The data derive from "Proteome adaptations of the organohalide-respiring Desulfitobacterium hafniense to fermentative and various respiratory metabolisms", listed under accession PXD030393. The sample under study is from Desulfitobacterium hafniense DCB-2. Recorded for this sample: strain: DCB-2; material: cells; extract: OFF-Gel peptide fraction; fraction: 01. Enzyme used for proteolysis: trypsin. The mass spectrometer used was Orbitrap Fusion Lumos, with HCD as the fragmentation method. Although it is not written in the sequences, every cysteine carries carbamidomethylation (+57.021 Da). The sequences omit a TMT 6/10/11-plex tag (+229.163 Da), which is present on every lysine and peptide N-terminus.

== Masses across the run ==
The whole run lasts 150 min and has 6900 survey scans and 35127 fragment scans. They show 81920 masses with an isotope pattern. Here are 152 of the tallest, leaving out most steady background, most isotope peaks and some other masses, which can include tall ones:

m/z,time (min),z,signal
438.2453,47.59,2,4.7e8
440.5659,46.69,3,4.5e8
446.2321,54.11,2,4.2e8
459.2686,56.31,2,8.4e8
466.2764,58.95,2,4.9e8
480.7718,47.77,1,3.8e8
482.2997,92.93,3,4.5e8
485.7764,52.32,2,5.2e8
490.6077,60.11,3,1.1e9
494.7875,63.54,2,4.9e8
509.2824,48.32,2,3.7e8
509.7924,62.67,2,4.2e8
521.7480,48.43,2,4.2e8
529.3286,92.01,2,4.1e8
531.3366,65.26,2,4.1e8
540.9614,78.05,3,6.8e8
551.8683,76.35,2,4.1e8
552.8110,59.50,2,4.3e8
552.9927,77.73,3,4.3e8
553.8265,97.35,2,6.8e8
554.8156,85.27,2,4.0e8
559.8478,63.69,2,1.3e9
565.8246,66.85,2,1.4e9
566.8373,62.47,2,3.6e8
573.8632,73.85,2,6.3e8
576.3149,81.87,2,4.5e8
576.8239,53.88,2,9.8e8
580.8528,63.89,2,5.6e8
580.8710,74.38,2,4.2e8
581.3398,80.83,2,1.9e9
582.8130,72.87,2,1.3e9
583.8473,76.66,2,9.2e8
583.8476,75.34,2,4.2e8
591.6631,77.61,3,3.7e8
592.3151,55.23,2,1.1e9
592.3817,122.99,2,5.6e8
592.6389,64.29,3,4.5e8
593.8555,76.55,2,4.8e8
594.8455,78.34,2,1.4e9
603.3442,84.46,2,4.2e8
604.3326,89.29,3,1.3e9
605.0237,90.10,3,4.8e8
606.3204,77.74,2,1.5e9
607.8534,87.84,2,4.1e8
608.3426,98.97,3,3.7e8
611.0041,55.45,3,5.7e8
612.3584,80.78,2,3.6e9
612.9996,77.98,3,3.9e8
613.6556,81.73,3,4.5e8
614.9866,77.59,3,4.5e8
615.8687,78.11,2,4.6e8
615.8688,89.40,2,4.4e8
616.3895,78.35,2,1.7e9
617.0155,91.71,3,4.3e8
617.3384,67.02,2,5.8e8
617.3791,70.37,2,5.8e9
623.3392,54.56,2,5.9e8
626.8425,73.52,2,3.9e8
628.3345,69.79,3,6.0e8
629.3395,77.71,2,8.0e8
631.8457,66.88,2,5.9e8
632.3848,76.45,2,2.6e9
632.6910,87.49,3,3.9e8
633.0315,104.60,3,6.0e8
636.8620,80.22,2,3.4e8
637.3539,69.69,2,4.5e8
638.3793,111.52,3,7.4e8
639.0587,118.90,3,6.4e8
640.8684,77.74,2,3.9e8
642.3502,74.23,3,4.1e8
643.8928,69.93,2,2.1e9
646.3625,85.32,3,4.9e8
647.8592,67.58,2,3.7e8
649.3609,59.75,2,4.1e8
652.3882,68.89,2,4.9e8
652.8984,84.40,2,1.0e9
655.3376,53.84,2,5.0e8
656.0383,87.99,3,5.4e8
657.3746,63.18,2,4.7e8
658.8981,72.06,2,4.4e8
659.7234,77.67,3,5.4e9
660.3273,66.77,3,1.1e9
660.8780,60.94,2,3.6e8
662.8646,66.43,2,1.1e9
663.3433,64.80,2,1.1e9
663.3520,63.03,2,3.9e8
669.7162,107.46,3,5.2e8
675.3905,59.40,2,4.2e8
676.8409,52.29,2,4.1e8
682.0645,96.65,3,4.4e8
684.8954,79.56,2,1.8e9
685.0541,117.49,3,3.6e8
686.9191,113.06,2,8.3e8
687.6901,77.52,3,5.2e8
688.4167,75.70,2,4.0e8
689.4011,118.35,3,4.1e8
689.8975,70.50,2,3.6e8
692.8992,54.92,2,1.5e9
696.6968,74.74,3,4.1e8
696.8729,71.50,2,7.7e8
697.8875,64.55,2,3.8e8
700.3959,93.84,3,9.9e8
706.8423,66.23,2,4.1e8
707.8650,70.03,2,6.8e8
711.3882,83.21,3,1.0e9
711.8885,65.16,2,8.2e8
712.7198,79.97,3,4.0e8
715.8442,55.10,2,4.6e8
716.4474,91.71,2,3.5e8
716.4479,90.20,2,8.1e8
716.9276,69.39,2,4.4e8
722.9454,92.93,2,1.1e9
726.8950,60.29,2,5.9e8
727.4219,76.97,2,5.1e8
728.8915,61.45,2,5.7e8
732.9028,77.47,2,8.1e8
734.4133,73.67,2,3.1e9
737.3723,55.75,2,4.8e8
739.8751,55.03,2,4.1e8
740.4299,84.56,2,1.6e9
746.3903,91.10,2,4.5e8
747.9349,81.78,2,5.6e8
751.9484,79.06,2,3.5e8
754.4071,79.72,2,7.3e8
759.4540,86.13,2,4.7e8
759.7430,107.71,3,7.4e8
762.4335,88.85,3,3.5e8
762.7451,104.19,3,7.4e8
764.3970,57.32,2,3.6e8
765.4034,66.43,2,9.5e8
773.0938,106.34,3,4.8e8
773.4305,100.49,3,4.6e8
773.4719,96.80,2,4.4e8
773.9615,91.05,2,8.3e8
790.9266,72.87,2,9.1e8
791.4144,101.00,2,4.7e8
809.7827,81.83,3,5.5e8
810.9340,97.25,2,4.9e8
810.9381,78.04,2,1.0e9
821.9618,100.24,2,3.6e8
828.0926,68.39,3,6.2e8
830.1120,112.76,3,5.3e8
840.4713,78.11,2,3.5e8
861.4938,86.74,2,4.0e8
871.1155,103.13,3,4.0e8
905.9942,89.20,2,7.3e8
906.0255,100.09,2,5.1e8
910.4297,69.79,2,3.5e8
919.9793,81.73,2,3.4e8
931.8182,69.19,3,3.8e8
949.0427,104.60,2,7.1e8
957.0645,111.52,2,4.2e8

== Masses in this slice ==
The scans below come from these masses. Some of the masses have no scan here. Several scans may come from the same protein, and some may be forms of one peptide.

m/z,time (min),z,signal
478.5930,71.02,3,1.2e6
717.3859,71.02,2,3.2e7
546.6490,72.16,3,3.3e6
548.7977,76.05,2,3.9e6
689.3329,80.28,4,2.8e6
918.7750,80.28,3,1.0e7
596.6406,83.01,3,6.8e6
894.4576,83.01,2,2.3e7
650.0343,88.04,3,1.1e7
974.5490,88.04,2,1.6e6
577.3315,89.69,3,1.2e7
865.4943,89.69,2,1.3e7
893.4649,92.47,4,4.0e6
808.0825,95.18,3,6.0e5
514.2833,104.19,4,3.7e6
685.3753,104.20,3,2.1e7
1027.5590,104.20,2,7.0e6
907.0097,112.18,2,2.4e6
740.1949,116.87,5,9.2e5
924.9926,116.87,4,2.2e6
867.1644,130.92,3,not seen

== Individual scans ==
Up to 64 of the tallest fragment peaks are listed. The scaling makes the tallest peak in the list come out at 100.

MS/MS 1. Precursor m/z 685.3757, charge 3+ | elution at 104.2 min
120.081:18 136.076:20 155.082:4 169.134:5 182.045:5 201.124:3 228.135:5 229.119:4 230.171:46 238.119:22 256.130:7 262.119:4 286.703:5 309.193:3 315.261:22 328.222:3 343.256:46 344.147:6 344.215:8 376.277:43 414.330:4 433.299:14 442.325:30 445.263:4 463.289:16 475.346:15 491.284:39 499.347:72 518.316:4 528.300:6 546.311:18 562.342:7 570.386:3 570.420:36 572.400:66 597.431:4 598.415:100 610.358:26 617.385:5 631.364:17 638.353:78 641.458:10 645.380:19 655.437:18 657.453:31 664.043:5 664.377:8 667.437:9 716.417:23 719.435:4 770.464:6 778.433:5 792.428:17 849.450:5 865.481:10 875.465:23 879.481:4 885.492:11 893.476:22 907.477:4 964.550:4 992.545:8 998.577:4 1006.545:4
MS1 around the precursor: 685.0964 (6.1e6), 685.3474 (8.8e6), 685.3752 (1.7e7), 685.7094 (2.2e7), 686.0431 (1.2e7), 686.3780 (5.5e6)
Call: GGFFPGTVLDDM(+15.99)PVK, high
Peak assignments:
Imm-F 120.081
tag ion 230.171
int. PGT-H2O 238.119
int. PGT 256.130
y3 2+ 286.703
int. LDD 344.147
b2 344.215
y1 376.277
a3 463.289
y2 475.346
b3 491.284
y3 572.400
a4 610.358
b4 638.353
y4-CH4SO 655.437
p-CH4SO 3+ 664.043
p-CH4SO 3+ isotope 664.377
y4 719.435
y5-CH4SO 770.464
b6 792.428
a7 865.481
b7-H2O 875.465
y6-CH4SO 885.492
b7 893.476
a8 964.550
b8 992.545
y7-CH4SO 998.577

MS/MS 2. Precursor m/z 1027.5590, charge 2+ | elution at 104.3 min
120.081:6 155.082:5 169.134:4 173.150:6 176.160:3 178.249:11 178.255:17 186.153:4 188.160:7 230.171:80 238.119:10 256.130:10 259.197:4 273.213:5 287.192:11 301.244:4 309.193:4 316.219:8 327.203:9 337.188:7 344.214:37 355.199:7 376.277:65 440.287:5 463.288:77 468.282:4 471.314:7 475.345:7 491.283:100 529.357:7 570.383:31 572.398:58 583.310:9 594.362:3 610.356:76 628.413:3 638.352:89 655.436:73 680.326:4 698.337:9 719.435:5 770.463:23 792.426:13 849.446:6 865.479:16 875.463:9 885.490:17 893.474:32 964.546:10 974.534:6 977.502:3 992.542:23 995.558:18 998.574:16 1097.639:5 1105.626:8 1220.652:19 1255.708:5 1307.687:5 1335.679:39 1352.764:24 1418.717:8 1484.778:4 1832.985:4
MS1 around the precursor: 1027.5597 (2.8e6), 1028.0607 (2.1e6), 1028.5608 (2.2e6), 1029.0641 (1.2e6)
The same neutral mass as scan 1, in a different charge state and at about the same time. The peaks in common include that scan's b4, b6, b7, b8, y1, y2, y3 and y4.
Call: GGFFPGTVLDDM(+15.99)PVK, high
Peak assignments:
Imm-F 120.081
int. PG 155.082
tag ion 230.171
int. PGT-H2O 238.119
int. PGT 256.130
a1 259.197
b1 287.192
a2 316.219
b2 344.214
int. PGTV 355.199
y1 376.277
a3 463.288
int. PGTVL 468.282
y2 475.345
b3 491.283
y3 572.398
int. PGTVLD 583.310
a4 610.356
b4 638.352
y4-CH4SO 655.436
y4 719.435
y5-CH4SO 770.463
b6 792.426
a7 865.479
b7-H2O 875.463
y6-CH4SO 885.490
b7 893.474
a8 964.546
b8-H2O 974.534
b8 992.542
p-CH4SO 2+ 995.558
y7-CH4SO 998.574
y8-CH4SO 1097.639
b9 1105.626
b10 1220.652
y10-CH4SO 1255.708
a11 1307.687
b11 1335.679
y11-CH4SO 1352.764
b12-CH4SO 1418.717

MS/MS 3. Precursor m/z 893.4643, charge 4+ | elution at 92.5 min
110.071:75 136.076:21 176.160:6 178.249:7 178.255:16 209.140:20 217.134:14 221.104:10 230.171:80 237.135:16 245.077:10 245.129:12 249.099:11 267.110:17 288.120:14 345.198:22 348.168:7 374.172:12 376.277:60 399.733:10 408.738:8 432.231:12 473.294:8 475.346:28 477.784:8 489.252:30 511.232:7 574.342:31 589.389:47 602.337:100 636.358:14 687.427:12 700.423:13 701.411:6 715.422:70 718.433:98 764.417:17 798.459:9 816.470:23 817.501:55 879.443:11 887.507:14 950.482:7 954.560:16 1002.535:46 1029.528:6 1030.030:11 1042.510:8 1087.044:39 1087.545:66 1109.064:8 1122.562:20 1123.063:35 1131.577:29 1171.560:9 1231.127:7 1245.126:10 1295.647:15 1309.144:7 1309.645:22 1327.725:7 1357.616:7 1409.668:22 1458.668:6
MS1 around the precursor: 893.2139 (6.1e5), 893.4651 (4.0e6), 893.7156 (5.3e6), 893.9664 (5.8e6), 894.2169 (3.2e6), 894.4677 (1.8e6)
Call: DSGLITADEYDQYKDAPFEHVENVK, high
Peak assignments:
Imm-H 110.071
Imm-Y 136.076
int. HV-CO 209.140
int. PF-CO 217.134
tag ion 230.171
int. HV 237.135
int. DE 245.077
int. PF 245.129
int. EH-H2O 249.099
int. EH 267.110
int. TAD 288.120
b1 345.198
int. PFE 374.172
y1 376.277
b2 432.231
int. KD 473.294
y2 475.346
y6 2+ 477.784
b3 489.252
int. PFEH 511.232
a4 574.342
y3 589.389
b4 602.337
int. YKD 636.358
a5 687.427
y4-H2O 700.423
y4-NH3 701.411
b5 715.422
y4 718.433
int. DQYK 764.417
b6-H2O 798.459
b6 816.470
y5 817.501
b7 887.507
y6 954.560
b8 1002.535
b14 2+ 1029.528
b14 2+ isotope 1030.030
b15 2+ 1087.044
b15 2+ isotope 1087.545
b16 2+ 1122.562
b16 2+ isotope 1123.063
b9 1131.577
b19 2+ 1309.144
y9 1327.725
b11 1409.668

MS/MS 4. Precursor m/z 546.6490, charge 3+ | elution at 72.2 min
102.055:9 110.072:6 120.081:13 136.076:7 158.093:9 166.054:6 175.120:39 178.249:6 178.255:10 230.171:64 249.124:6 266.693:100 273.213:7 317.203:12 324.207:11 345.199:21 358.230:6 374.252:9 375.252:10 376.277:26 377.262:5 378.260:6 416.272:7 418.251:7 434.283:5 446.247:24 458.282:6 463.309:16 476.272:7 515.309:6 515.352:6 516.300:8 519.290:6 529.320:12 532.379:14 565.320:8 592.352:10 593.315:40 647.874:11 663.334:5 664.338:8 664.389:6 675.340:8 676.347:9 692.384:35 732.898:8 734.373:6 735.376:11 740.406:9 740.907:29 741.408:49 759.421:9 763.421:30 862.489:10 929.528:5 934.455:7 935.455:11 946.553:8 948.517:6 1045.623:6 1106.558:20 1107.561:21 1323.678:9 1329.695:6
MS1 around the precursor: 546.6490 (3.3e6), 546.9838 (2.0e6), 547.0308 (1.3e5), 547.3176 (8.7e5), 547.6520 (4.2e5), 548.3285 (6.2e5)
Call: DTFVAVEDKR, high
Peak assignments:
Imm-E 102.055
Imm-F 120.081
y1-NH3 158.093
y1 175.120
tag ion 230.171
int. TF 249.124
y2 2+ 266.693
a1 317.203
y3 2+ 324.207
b1 345.199
a2 418.251
b2 446.247
y2-NH3 515.352
y2 532.379
a3 565.320
b3 593.315
a4 664.389
b4 692.384
y4-NH3 759.421
b5 763.421
b6 862.489
y6-NH3 929.528
y6 946.553
y7 1045.623
b8 1106.558
b8 isotope 1107.561

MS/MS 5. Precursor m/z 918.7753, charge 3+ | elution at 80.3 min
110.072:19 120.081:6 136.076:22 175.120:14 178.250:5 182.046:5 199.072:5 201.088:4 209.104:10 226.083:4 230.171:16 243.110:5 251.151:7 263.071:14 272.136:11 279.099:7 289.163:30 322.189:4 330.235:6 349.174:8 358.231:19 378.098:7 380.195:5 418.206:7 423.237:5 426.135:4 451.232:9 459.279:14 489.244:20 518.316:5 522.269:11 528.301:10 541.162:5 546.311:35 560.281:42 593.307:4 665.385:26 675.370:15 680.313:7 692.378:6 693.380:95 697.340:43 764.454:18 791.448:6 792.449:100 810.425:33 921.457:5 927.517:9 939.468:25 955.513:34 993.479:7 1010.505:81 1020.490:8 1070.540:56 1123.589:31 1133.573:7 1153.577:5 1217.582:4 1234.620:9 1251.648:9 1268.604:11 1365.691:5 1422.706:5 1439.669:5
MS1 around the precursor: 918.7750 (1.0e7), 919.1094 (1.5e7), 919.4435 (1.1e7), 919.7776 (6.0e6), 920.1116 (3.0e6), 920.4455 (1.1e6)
Call: QTSFVYDM(+15.99)DGNQIAELHAAENR, high
Peak assignments:
Imm-H 110.072
Imm-F 120.081
Imm-Y 136.076
y1 175.120
int. AE 201.088
int. HA 209.104
tag ion 230.171
int. NQ 243.110
int. LH 251.151
int. DM(+15.99) 263.071
y2-NH3 272.136
int. YD 279.099
y2 289.163
int. LHA 322.189
a1 330.235
y6 2+ 349.174
b1 358.231
int. DM(+15.99)D 378.098
int. ELH 380.195
y3 418.206
int. YDM(+15.99) 426.135
int. AELH 451.232
b2 459.279
y4 489.244
a3 518.316
b3-H2O 528.301
int. YDM(+15.99)D 541.162
b3 546.311
y5 560.281
a4 665.385
b4-H2O 675.370
y6-NH3 680.313
b4 693.380
y6 697.340
a5 764.454
b5 792.449
y7 810.425
y8-H2O 921.457
a6 927.517
y8 939.468
b6 955.513
y9-NH3 993.479
y9 1010.505
b7 1070.540
y10 1123.589
b8-CH4SO 1153.577
b8 1217.582
y11-NH3 1234.620
y11 1251.648
b9-CH4SO 1268.604
y12 1365.691
y13 1422.706
b11-CH4SO 1439.669

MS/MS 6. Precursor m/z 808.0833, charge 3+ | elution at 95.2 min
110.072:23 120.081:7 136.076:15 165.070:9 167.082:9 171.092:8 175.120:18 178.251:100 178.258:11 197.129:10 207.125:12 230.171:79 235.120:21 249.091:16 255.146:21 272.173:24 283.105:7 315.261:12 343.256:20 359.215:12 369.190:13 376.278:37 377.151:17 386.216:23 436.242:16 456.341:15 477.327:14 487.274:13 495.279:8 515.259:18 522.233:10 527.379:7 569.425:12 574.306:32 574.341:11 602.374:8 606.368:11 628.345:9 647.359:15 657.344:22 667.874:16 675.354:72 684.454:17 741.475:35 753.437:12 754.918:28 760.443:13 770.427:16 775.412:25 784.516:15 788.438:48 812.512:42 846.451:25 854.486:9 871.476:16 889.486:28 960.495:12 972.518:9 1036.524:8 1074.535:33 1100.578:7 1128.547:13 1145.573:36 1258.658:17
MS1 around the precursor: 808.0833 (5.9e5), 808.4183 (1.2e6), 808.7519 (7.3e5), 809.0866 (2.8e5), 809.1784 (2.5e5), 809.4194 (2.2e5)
Call: EGASTITM(+15.99)QLANNAFIENPR, high
Peak assignments:
Imm-F 120.081
y1 175.120
tag ion 230.171
int. TM(+15.99) 249.091
y2-NH3 255.146
y2 272.173
b1 359.215
y3-NH3 369.190
int. TM(+15.99)Q 377.151
y3 386.216
b3 487.274
y4 515.259
b4 574.306
y5 628.345
a5 647.359
b5-H2O 657.344
b5 675.354
a6 760.443
b6-H2O 770.427
y6 775.412
b6 788.438
y7 846.451
b7-H2O 871.476
b7 889.486
y8 960.495
b8-CH4SO 972.518
b8 1036.524
y9 1074.535
b9-CH4SO 1100.578
y10-NH3 1128.547
y10 1145.573
y11 1258.658

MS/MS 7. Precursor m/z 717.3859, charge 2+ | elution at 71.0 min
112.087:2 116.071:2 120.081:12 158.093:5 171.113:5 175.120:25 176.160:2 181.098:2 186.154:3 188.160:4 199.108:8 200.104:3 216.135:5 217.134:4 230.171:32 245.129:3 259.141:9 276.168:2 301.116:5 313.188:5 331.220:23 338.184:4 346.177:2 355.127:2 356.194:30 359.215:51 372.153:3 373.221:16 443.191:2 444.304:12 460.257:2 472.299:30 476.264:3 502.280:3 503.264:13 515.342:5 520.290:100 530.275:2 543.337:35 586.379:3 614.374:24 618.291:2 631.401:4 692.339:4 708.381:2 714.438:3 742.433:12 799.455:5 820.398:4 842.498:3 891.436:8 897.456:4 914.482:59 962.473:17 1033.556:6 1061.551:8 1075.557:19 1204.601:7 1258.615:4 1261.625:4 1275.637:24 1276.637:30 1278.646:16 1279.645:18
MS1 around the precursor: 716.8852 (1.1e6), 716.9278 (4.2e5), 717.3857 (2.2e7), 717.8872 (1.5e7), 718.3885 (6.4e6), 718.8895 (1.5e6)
Call: EIAAQGDFPTR, high
Peak assignments:
Imm-R-NH3 112.087
Imm-F 120.081
y1-NH3 158.093
int. PT-CO 171.113
y1 175.120
int. PT-H2O 181.098
int. PT 199.108
int. AQ 200.104
int. FP-CO 217.134
tag ion 230.171
int. FP 245.129
y2-NH3 259.141
y2 276.168
int. QGD 301.116
a1 331.220
int. FPT 346.177
y3-NH3 356.194
b1 359.215
int. AQGD 372.153
y3 373.221
a2 444.304
b2 472.299
y4-H2O 502.280
y4-NH3 503.264
a3 515.342
y4 520.290
b3 543.337
a4 586.379
b4 614.374
y5-NH3 618.291
y6 692.339
p-H2O 2+ 708.381
a5 714.438
b5 742.433
b6 799.455
y7 820.398
y8 891.436
b7-NH3 897.456
b7 914.482
y9 962.473
a8 1033.556
b8 1061.551
y10 1075.557

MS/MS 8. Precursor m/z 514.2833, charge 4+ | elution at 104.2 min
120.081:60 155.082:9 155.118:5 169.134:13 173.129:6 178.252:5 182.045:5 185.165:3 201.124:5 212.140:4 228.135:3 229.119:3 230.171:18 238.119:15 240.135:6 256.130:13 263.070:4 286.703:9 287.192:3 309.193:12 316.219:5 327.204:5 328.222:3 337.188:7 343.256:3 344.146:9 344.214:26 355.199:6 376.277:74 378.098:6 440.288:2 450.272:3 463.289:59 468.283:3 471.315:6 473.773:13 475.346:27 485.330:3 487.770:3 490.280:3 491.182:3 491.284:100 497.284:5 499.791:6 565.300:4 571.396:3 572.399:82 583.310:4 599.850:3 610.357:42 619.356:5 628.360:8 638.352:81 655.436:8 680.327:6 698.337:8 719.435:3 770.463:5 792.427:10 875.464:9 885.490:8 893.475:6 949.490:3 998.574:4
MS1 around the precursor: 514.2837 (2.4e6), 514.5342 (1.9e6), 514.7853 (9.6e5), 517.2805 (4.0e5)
The same neutral mass as scan 2, in a different charge state and at about the same time. Recurring here: that scan's b3, b4, b6, b7, y1, y2, y3 and y4.
Call: GGFFPGTVLDDM(+15.99)PVK, high
Peak assignments:
Imm-F 120.081
int. PG 155.082
int. TV-CO 173.129
int. TV 201.124
int. LD 229.119
tag ion 230.171
int. PGT-H2O 238.119
int. PGT 256.130
int. DM(+15.99) 263.070
y3 2+ 286.703
b1 287.192
a2 316.219
int. LDD 344.146
b2 344.214
int. PGTV 355.199
y1 376.277
int. DDM(+15.99) 378.098
a3 463.289
int. PGTVL 468.283
y2 475.346
int. LDDM(+15.99) 491.182
b3 491.284
y3 572.399
int. PGTVLD 583.310
a4 610.357
b4 638.352
y4-CH4SO 655.436
y4 719.435
y5-CH4SO 770.463
b6 792.427
b7-H2O 875.464
y6-CH4SO 885.490
b7 893.475
y6 949.490
y7-CH4SO 998.574

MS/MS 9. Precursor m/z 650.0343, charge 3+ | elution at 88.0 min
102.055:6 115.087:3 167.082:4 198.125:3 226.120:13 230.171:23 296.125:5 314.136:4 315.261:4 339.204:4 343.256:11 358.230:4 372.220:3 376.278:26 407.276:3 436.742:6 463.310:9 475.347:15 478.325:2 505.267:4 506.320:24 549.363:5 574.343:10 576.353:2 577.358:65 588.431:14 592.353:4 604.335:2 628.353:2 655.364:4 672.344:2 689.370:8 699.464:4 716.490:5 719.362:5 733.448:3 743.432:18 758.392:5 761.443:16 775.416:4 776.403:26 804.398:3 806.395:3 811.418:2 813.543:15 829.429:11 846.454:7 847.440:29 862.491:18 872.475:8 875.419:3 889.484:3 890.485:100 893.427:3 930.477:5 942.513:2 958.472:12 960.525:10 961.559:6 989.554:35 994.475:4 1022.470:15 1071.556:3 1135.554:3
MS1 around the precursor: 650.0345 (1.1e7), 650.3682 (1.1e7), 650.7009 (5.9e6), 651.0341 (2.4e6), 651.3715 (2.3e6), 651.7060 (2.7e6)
Call: QM(+15.99)VDSSEIPQLVK, high
Peak assignments:
Imm-E 102.055
tag ion 230.171
b1 358.230
y1 376.278
y5 2+ 407.276
y2 475.347
b2 505.267
y3 588.431
b3 604.335
b4-CH4SO 655.364
y4-NH3 699.464
y4 716.490
b4 719.362
b5 806.395
y5 813.543
b6-CH4SO 829.429
b6-H2O 875.419
b6 893.427
b7-CH4SO 958.472
a7 994.475
b7 1022.470
b8-CH4SO 1071.556
b8 1135.554

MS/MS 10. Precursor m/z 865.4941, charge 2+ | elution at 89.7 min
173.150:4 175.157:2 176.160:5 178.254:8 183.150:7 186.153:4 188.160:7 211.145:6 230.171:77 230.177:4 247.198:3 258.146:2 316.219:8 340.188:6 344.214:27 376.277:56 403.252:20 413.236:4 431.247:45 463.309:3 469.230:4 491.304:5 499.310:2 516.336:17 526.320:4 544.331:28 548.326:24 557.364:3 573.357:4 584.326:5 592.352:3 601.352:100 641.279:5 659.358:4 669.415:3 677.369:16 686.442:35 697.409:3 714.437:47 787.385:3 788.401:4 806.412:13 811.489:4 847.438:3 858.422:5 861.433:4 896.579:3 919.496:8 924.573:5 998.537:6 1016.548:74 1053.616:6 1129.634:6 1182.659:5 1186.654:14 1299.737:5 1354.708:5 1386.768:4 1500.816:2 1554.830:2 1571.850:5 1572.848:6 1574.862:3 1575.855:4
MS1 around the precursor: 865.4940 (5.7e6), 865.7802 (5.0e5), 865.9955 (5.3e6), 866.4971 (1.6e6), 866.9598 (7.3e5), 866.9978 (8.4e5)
Call: NSLGLPLEEGDK, high
Peak assignments:
int. LP-CO 183.150
int. LP 211.145
tag ion 230.171
int. SLG 258.146
a1 316.219
int. PLE 340.188
b1 344.214
y1 376.277
a2 403.252
b2-H2O 413.236
b2 431.247
int. PLEE 469.230
y2 491.304
a3 516.336
b3-H2O 526.320
b3 544.331
y3 548.326
a4 573.357
b4-NH3 584.326
b4 601.352
int. PLEEGD 641.279
y4-H2O 659.358
y4 677.369
a5 686.442
b5-NH3 697.409
b5 714.437
y5-H2O 788.401
y5 806.412
b6 811.489
a7 896.579
y6 919.496
b7 924.573
y7-H2O 998.537
y7 1016.548
b8 1053.616
y8 1129.634
b9 1182.659
y9 1186.654
y10 1299.737
b11 1354.708
y11 1386.768

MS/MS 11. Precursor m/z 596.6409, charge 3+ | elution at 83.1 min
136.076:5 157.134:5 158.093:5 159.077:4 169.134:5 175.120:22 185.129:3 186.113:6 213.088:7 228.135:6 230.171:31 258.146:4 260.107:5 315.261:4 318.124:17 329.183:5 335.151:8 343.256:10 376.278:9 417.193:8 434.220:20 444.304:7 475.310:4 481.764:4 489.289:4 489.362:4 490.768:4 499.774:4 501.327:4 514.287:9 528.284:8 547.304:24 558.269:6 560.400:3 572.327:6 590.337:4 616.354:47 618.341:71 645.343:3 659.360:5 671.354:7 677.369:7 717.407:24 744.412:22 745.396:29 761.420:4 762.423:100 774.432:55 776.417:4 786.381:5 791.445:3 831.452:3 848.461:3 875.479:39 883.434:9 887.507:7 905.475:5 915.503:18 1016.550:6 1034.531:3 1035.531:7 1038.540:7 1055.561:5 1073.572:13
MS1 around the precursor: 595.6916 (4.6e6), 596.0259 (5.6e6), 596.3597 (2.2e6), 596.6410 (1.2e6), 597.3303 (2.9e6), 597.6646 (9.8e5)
Call: TGTTSLDPDIYGYR, fairly high
Peak assignments:
Imm-Y 136.076
y1-NH3 158.093
y1 175.120
tag ion 230.171
b3 489.289
y4 558.269
b4-H2O 572.327
b4 590.337
b5-H2O 659.360
y5 671.354
b5 677.369
y6 786.381
y7 883.434
b7 905.475

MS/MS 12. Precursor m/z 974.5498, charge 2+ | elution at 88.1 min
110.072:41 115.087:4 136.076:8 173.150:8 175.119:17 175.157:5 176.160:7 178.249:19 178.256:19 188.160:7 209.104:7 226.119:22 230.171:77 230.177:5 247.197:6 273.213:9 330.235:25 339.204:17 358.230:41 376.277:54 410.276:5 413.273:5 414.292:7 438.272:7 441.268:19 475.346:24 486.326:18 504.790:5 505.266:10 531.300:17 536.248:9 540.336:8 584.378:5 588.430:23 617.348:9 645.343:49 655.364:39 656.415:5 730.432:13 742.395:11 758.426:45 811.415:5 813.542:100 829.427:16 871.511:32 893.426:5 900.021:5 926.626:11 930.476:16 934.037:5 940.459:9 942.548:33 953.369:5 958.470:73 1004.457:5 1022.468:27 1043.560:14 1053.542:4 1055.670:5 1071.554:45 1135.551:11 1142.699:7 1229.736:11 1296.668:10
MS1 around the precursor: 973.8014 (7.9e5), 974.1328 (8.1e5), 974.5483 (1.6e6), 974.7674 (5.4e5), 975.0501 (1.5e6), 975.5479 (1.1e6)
Same neutral mass as scan 9, in a different charge state and at about the same time. Recurring here: scan 9's b2, b6, b7, b8, y1, y2, y3 and y5.
Call: QM(+15.99)VDSSEIPQLVK, high
Peak assignments:
tag ion 230.171
a1 330.235
int. IPQ 339.204
b1 358.230
y1 376.277
int. PQLV 438.272
b2-CH4SO 441.268
y2 475.346
b2 505.266
b3-CH4SO 540.336
y3 588.430
b4-CH4SO 655.364
b5-CH4SO 742.395
y5 813.542
b6-CH4SO 829.427
b6 893.426
y6 926.626
p-CH4SO 2+ 942.548
b7-CH4SO 958.470
b7-H2O 1004.457
b7 1022.468
y7 1055.670
b8-CH4SO 1071.554
b8 1135.551
y8 1142.699
y9 1229.736
b10-CH4SO 1296.668

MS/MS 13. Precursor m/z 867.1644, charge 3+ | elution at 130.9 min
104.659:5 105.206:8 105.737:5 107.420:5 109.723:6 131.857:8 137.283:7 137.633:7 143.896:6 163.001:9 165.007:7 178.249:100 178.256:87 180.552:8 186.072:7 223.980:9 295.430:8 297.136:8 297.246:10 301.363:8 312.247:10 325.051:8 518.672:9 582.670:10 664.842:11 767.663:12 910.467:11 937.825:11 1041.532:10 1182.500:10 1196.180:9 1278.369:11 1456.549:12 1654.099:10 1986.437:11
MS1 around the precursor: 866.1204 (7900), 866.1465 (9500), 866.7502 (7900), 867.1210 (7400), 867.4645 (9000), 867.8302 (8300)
Call: no reliable match

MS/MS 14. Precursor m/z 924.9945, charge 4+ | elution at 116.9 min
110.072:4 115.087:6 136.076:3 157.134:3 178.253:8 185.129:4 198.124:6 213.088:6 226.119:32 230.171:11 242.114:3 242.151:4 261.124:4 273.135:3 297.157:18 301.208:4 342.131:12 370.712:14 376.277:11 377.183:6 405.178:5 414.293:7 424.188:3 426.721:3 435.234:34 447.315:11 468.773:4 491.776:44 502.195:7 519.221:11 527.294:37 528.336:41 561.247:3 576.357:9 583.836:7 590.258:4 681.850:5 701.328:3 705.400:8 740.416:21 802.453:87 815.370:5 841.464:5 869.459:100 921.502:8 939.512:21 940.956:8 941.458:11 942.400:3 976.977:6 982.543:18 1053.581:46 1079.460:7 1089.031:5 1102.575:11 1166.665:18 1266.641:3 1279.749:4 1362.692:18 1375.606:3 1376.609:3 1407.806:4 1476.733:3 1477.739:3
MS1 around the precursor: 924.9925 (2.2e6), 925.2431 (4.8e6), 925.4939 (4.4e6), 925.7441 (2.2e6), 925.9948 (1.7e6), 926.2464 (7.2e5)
Call: ALNPDEIALLAGLPQAPSGYNPYYHPEEAK, high
Peak assignments:
Imm-H 110.072
Imm-Y 136.076
int. IA-CO 157.134
int. IA 185.129
int. PQ-CO 198.124
int. PD 213.088
int. PQ 226.119
tag ion 230.171
int. PSG 242.114
int. LAG 242.151
int. PY 261.124
int. PQA 297.157
b1 301.208
int. PDE 342.131
y1 376.277
int. PSGY 405.178
b2 414.293
int. PYY 424.188
y2 447.315
int. PSGYN 519.221
b3 528.336
int. PYYH 561.247
y3 576.357
y9 2+ 681.850
y4 705.400
b5 740.416
y5 802.453
a6 841.464
b6 869.459
y6-H2O 921.502
y6 939.512
y14 2+ 940.956
y14 2+ isotope 941.458
b7 982.543
b8 1053.581
y17 2+ 1089.031
y7 1102.575
b9 1166.665
b10 1279.749
y9 1362.692
b12 1407.806
y10 1476.733
y10 isotope 1477.739

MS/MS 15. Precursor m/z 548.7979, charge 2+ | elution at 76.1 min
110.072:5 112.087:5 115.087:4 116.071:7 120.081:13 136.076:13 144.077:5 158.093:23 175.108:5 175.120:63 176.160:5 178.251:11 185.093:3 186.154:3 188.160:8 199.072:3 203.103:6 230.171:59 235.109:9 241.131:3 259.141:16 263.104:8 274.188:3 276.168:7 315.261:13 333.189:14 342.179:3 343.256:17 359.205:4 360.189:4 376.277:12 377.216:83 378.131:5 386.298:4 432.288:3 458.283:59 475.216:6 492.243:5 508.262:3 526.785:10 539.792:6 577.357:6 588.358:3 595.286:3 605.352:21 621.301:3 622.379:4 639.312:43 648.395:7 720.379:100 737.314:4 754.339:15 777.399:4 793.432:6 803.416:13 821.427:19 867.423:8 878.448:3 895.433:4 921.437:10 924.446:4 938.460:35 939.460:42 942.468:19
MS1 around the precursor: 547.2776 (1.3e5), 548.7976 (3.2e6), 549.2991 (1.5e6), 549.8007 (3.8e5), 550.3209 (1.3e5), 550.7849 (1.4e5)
Call: LDFDTTR, high
Peak assignments:
Imm-R-NH3 112.087
Imm-F 120.081
y1-NH3 158.093
int. TT-CO 175.108
y1 175.120
int. TT-H2O 185.093
int. TT 203.103
tag ion 230.171
int. DF-CO 235.109
y2-NH3 259.141
int. DF 263.104
y2 276.168
a1 315.261
b1 343.256
y3-H2O 359.205
y3-NH3 360.189
y3 377.216
int. DFD 378.131
b2 458.283
y4-NH3 475.216
y4 492.243
p-H2O 2+ 539.792
a3 577.357
b3 605.352
y5-H2O 621.301
y5 639.312
b4 720.379
y6-NH3 737.314
y6 754.339
a5 793.432
b5-H2O 803.416
b5 821.427

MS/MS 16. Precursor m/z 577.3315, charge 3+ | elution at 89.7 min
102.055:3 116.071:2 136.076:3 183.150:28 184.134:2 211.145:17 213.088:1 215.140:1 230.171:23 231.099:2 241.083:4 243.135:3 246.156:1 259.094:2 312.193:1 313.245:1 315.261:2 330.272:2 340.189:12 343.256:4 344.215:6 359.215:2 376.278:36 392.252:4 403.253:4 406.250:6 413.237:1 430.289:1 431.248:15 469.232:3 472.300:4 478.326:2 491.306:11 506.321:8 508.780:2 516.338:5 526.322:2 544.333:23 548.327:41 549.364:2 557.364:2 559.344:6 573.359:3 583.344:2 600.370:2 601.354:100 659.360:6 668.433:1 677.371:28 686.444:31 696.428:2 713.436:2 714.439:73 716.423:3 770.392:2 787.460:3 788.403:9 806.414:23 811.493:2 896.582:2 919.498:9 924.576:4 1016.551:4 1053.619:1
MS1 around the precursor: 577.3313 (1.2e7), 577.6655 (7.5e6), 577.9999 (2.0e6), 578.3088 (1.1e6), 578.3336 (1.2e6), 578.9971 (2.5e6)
The same neutral mass as scan 10, at another charge and at about the same time. The peaks in common include scan 10's b8, y1, y2, y3, y4, y5, y6 and y7.
Call: NSLGLPLEEGDK, high
Peak assignments:
Imm-E 102.055
int. LP-CO 183.150
int. LP 211.145
int. LE-CO 215.140
tag ion 230.171
int. EE-CO 231.099
int. EE-H2O 241.083
int. LE 243.135
y2 2+ 246.156
int. EE 259.094
int. PLE 340.189
b1 344.215
y1 376.278
a2 403.253
b2-H2O 413.237
b2 431.248
int. PLEE 469.232
y2 491.306
y7 2+ 508.780
a3 516.338
b3-H2O 526.322
b3 544.333
y3 548.327
a4 573.359
b4-H2O 583.344
b4 601.354
y4-H2O 659.360
y4 677.371
a5 686.444
b5-H2O 696.428
b5 714.439
y5-H2O 788.403
y5 806.414
b6 811.493
a7 896.582
y6 919.498
b7 924.576
y7 1016.551
b8 1053.619

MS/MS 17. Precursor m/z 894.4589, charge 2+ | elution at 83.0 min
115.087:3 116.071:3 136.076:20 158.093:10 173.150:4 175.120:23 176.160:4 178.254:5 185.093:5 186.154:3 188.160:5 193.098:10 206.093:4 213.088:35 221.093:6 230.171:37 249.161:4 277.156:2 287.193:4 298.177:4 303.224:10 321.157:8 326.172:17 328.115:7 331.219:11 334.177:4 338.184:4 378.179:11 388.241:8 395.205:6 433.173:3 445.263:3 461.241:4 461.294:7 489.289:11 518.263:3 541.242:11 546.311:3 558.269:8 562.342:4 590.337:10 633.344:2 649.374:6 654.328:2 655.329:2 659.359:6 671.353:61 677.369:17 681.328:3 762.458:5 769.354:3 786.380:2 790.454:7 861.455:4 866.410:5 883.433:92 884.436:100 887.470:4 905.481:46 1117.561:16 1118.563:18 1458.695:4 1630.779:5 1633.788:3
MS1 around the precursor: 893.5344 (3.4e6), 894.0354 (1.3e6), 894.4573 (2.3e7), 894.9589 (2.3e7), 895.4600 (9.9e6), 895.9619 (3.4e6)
Same neutral mass as scan 11, at another charge and at about the same time. Shared peaks include scan 11's b4, b5, b7, y1, y4, y5, y6 and y7.
Call: TGTTSLDPDIYGYR, high
Peak assignments:
Imm-Y 136.076
y1-NH3 158.093
y1 175.120
int. DP-CO 185.093
int. YG-CO 193.098
int. DP 213.088
int. YG 221.093
tag ion 230.171
int. IY-CO 249.161
int. IY 277.156
a1 303.224
y2-NH3 321.157
int. LDP 326.172
int. DPD 328.115
b1 331.219
int. IYG 334.177
y2 338.184
y3-NH3 378.179
b2 388.241
y3 395.205
a3 461.294
b3 489.289
y4-NH3 541.242
y4 558.269
a4 562.342
b4 590.337
a5 649.374
y5-NH3 654.328
b5-H2O 659.359
y5 671.353
b5 677.369
a6 762.458
y6-NH3 769.354
y6 786.380
b6 790.454
y7-NH3 866.410
y7 883.433
y7 isotope 884.436
b7-H2O 887.470
b7 905.481
b9 1117.561
b9 isotope 1118.563

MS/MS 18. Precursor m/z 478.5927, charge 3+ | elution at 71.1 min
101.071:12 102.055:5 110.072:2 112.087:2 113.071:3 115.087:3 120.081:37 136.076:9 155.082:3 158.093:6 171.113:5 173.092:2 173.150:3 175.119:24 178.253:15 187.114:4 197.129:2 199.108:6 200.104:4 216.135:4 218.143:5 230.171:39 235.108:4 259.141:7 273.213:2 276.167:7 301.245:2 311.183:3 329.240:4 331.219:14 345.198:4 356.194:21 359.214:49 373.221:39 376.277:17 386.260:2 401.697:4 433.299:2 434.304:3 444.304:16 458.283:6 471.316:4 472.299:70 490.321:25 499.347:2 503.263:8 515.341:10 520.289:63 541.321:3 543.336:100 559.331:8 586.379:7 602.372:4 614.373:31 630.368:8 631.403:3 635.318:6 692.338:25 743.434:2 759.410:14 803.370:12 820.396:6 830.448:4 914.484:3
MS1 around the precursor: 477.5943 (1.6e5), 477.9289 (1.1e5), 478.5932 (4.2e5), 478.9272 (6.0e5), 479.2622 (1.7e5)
Same neutral mass as scan 7, at another charge and at about the same time. The peaks in common include that scan's b4, b7, y1, y2, y3, y4, y6 and y7.
Call: EIAAQGDFPTR, high
Peak assignments:
Imm-Q 101.071
Imm-E 102.055
Imm-R-NH3 112.087
Imm-F 120.081
y1-NH3 158.093
int. PT-CO 171.113
y1 175.119
y3 2+ 187.114
int. PT 199.108
int. AQ 200.104
tag ion 230.171
y2-NH3 259.141
y2 276.167
a1 331.219
y3-NH3 356.194
b1 359.214
y3 373.221
y7-H2O 2+ 401.697
a2 444.304
b2 472.299
y4-NH3 503.263
a3 515.341
y4 520.289
b3 543.336
a4 586.379
b4 614.373
y5 635.318
y6 692.338
y7-NH3 803.370
y7 820.396
b7 914.484

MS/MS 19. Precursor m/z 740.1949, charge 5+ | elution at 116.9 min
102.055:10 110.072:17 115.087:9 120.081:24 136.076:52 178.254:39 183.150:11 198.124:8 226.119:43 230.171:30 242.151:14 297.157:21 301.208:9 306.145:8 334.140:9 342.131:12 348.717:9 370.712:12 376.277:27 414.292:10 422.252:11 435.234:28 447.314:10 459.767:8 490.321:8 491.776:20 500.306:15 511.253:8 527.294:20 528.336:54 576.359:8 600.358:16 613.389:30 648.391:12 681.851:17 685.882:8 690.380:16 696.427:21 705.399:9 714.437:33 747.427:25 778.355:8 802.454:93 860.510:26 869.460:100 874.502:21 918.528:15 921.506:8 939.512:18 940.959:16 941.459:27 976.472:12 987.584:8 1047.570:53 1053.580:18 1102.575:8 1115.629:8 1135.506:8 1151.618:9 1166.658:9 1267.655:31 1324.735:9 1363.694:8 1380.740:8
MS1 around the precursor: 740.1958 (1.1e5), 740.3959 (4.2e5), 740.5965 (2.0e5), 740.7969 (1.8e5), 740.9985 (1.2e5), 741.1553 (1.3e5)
The same neutral mass as scan 14, at another charge and at about the same time. Recurring here: scan 14's y2, y3, y4, y5, y6, y7, y9 2+ and y14 2+.
Call: ALNPDEIALLAGLPQAPSGYNPYYHPEEAK, high
Peak assignments:
Imm-E 102.055
Imm-H 110.072
Imm-Y 136.076
tag ion 230.171
int. LAG 242.151
int. PQA 297.157
b1 301.208
int. PDE 342.131
y1 376.277
b2 414.292
y2 447.314
b3 528.336
y3 576.359
y9 2+ 681.851
y4 705.399
y5 802.454
b6 869.460
y6-H2O 921.506
y6 939.512
y14 2+ 940.959
y14 2+ isotope 941.459
y15 2+ 976.472
b8 1053.580
y7 1102.575
b9 1166.658

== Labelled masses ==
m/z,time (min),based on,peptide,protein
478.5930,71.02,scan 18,EIAAQGDFPTR,Penicillin-binding protein 1A (B8G0N4)
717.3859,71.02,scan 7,EIAAQGDFPTR,Penicillin-binding protein 1A (B8G0N4)
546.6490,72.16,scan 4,DTFVAVEDKR,Penicillin-binding protein 1A (B8G0N4)
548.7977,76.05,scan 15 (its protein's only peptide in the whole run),LDFDTTR,priA (rests on one peptide)
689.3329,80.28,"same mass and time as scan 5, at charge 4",QTSFVYDM(+15.99)DGNQIAELHAAENR,Penicillin-binding protein 1A (B8G0N4)
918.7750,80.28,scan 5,QTSFVYDM(+15.99)DGNQIAELHAAENR,Penicillin-binding protein 1A (B8G0N4)
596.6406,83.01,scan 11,TGTTSLDPDIYGYR,Penicillin-binding protein 1A (B8G0N4)
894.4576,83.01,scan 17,TGTTSLDPDIYGYR,Penicillin-binding protein 1A (B8G0N4)
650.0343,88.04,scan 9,QM(+15.99)VDSSEIPQLVK,Penicillin-binding protein 1A (B8G0N4)
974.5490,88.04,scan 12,QM(+15.99)VDSSEIPQLVK,Penicillin-binding protein 1A (B8G0N4)
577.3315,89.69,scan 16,NSLGLPLEEGDK,Penicillin-binding protein 1A (B8G0N4)
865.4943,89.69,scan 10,NSLGLPLEEGDK,Penicillin-binding protein 1A (B8G0N4)
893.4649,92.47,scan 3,DSGLITADEYDQYKDAPFEHVENVK,Penicillin-binding protein 1A (B8G0N4)
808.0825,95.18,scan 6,EGASTITM(+15.99)QLANNAFIENPR,Penicillin-binding protein 1A (B8G0N4)
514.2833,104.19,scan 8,GGFFPGTVLDDM(+15.99)PVK,Penicillin-binding protein 1A (B8G0N4)
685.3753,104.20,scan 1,GGFFPGTVLDDM(+15.99)PVK,Penicillin-binding protein 1A (B8G0N4)
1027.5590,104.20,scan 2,GGFFPGTVLDDM(+15.99)PVK,Penicillin-binding protein 1A (B8G0N4)
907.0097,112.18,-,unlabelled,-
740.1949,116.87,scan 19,ALNPDEIALLAGLPQAPSGYNPYYHPEEAK,Penicillin-binding protein 1A (B8G0N4)
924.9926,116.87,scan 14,ALNPDEIALLAGLPQAPSGYNPYYHPEEAK,Penicillin-binding protein 1A (B8G0N4)
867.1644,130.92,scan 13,unlabelled,-

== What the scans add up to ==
- Scans 1, 2, 3, 4, 5, 6, 7, 8, 9, 10, 11, 12, 14, 16, 17, 18 and 19: 10 peptides of Penicillin-binding protein 1A (Dhaf_0235, B8G0N4). These scans cover residues 64-108, 135-154, 211-240, 252-276, 410-424, 481-492, 584-597 and 692-702 of its 880 residues.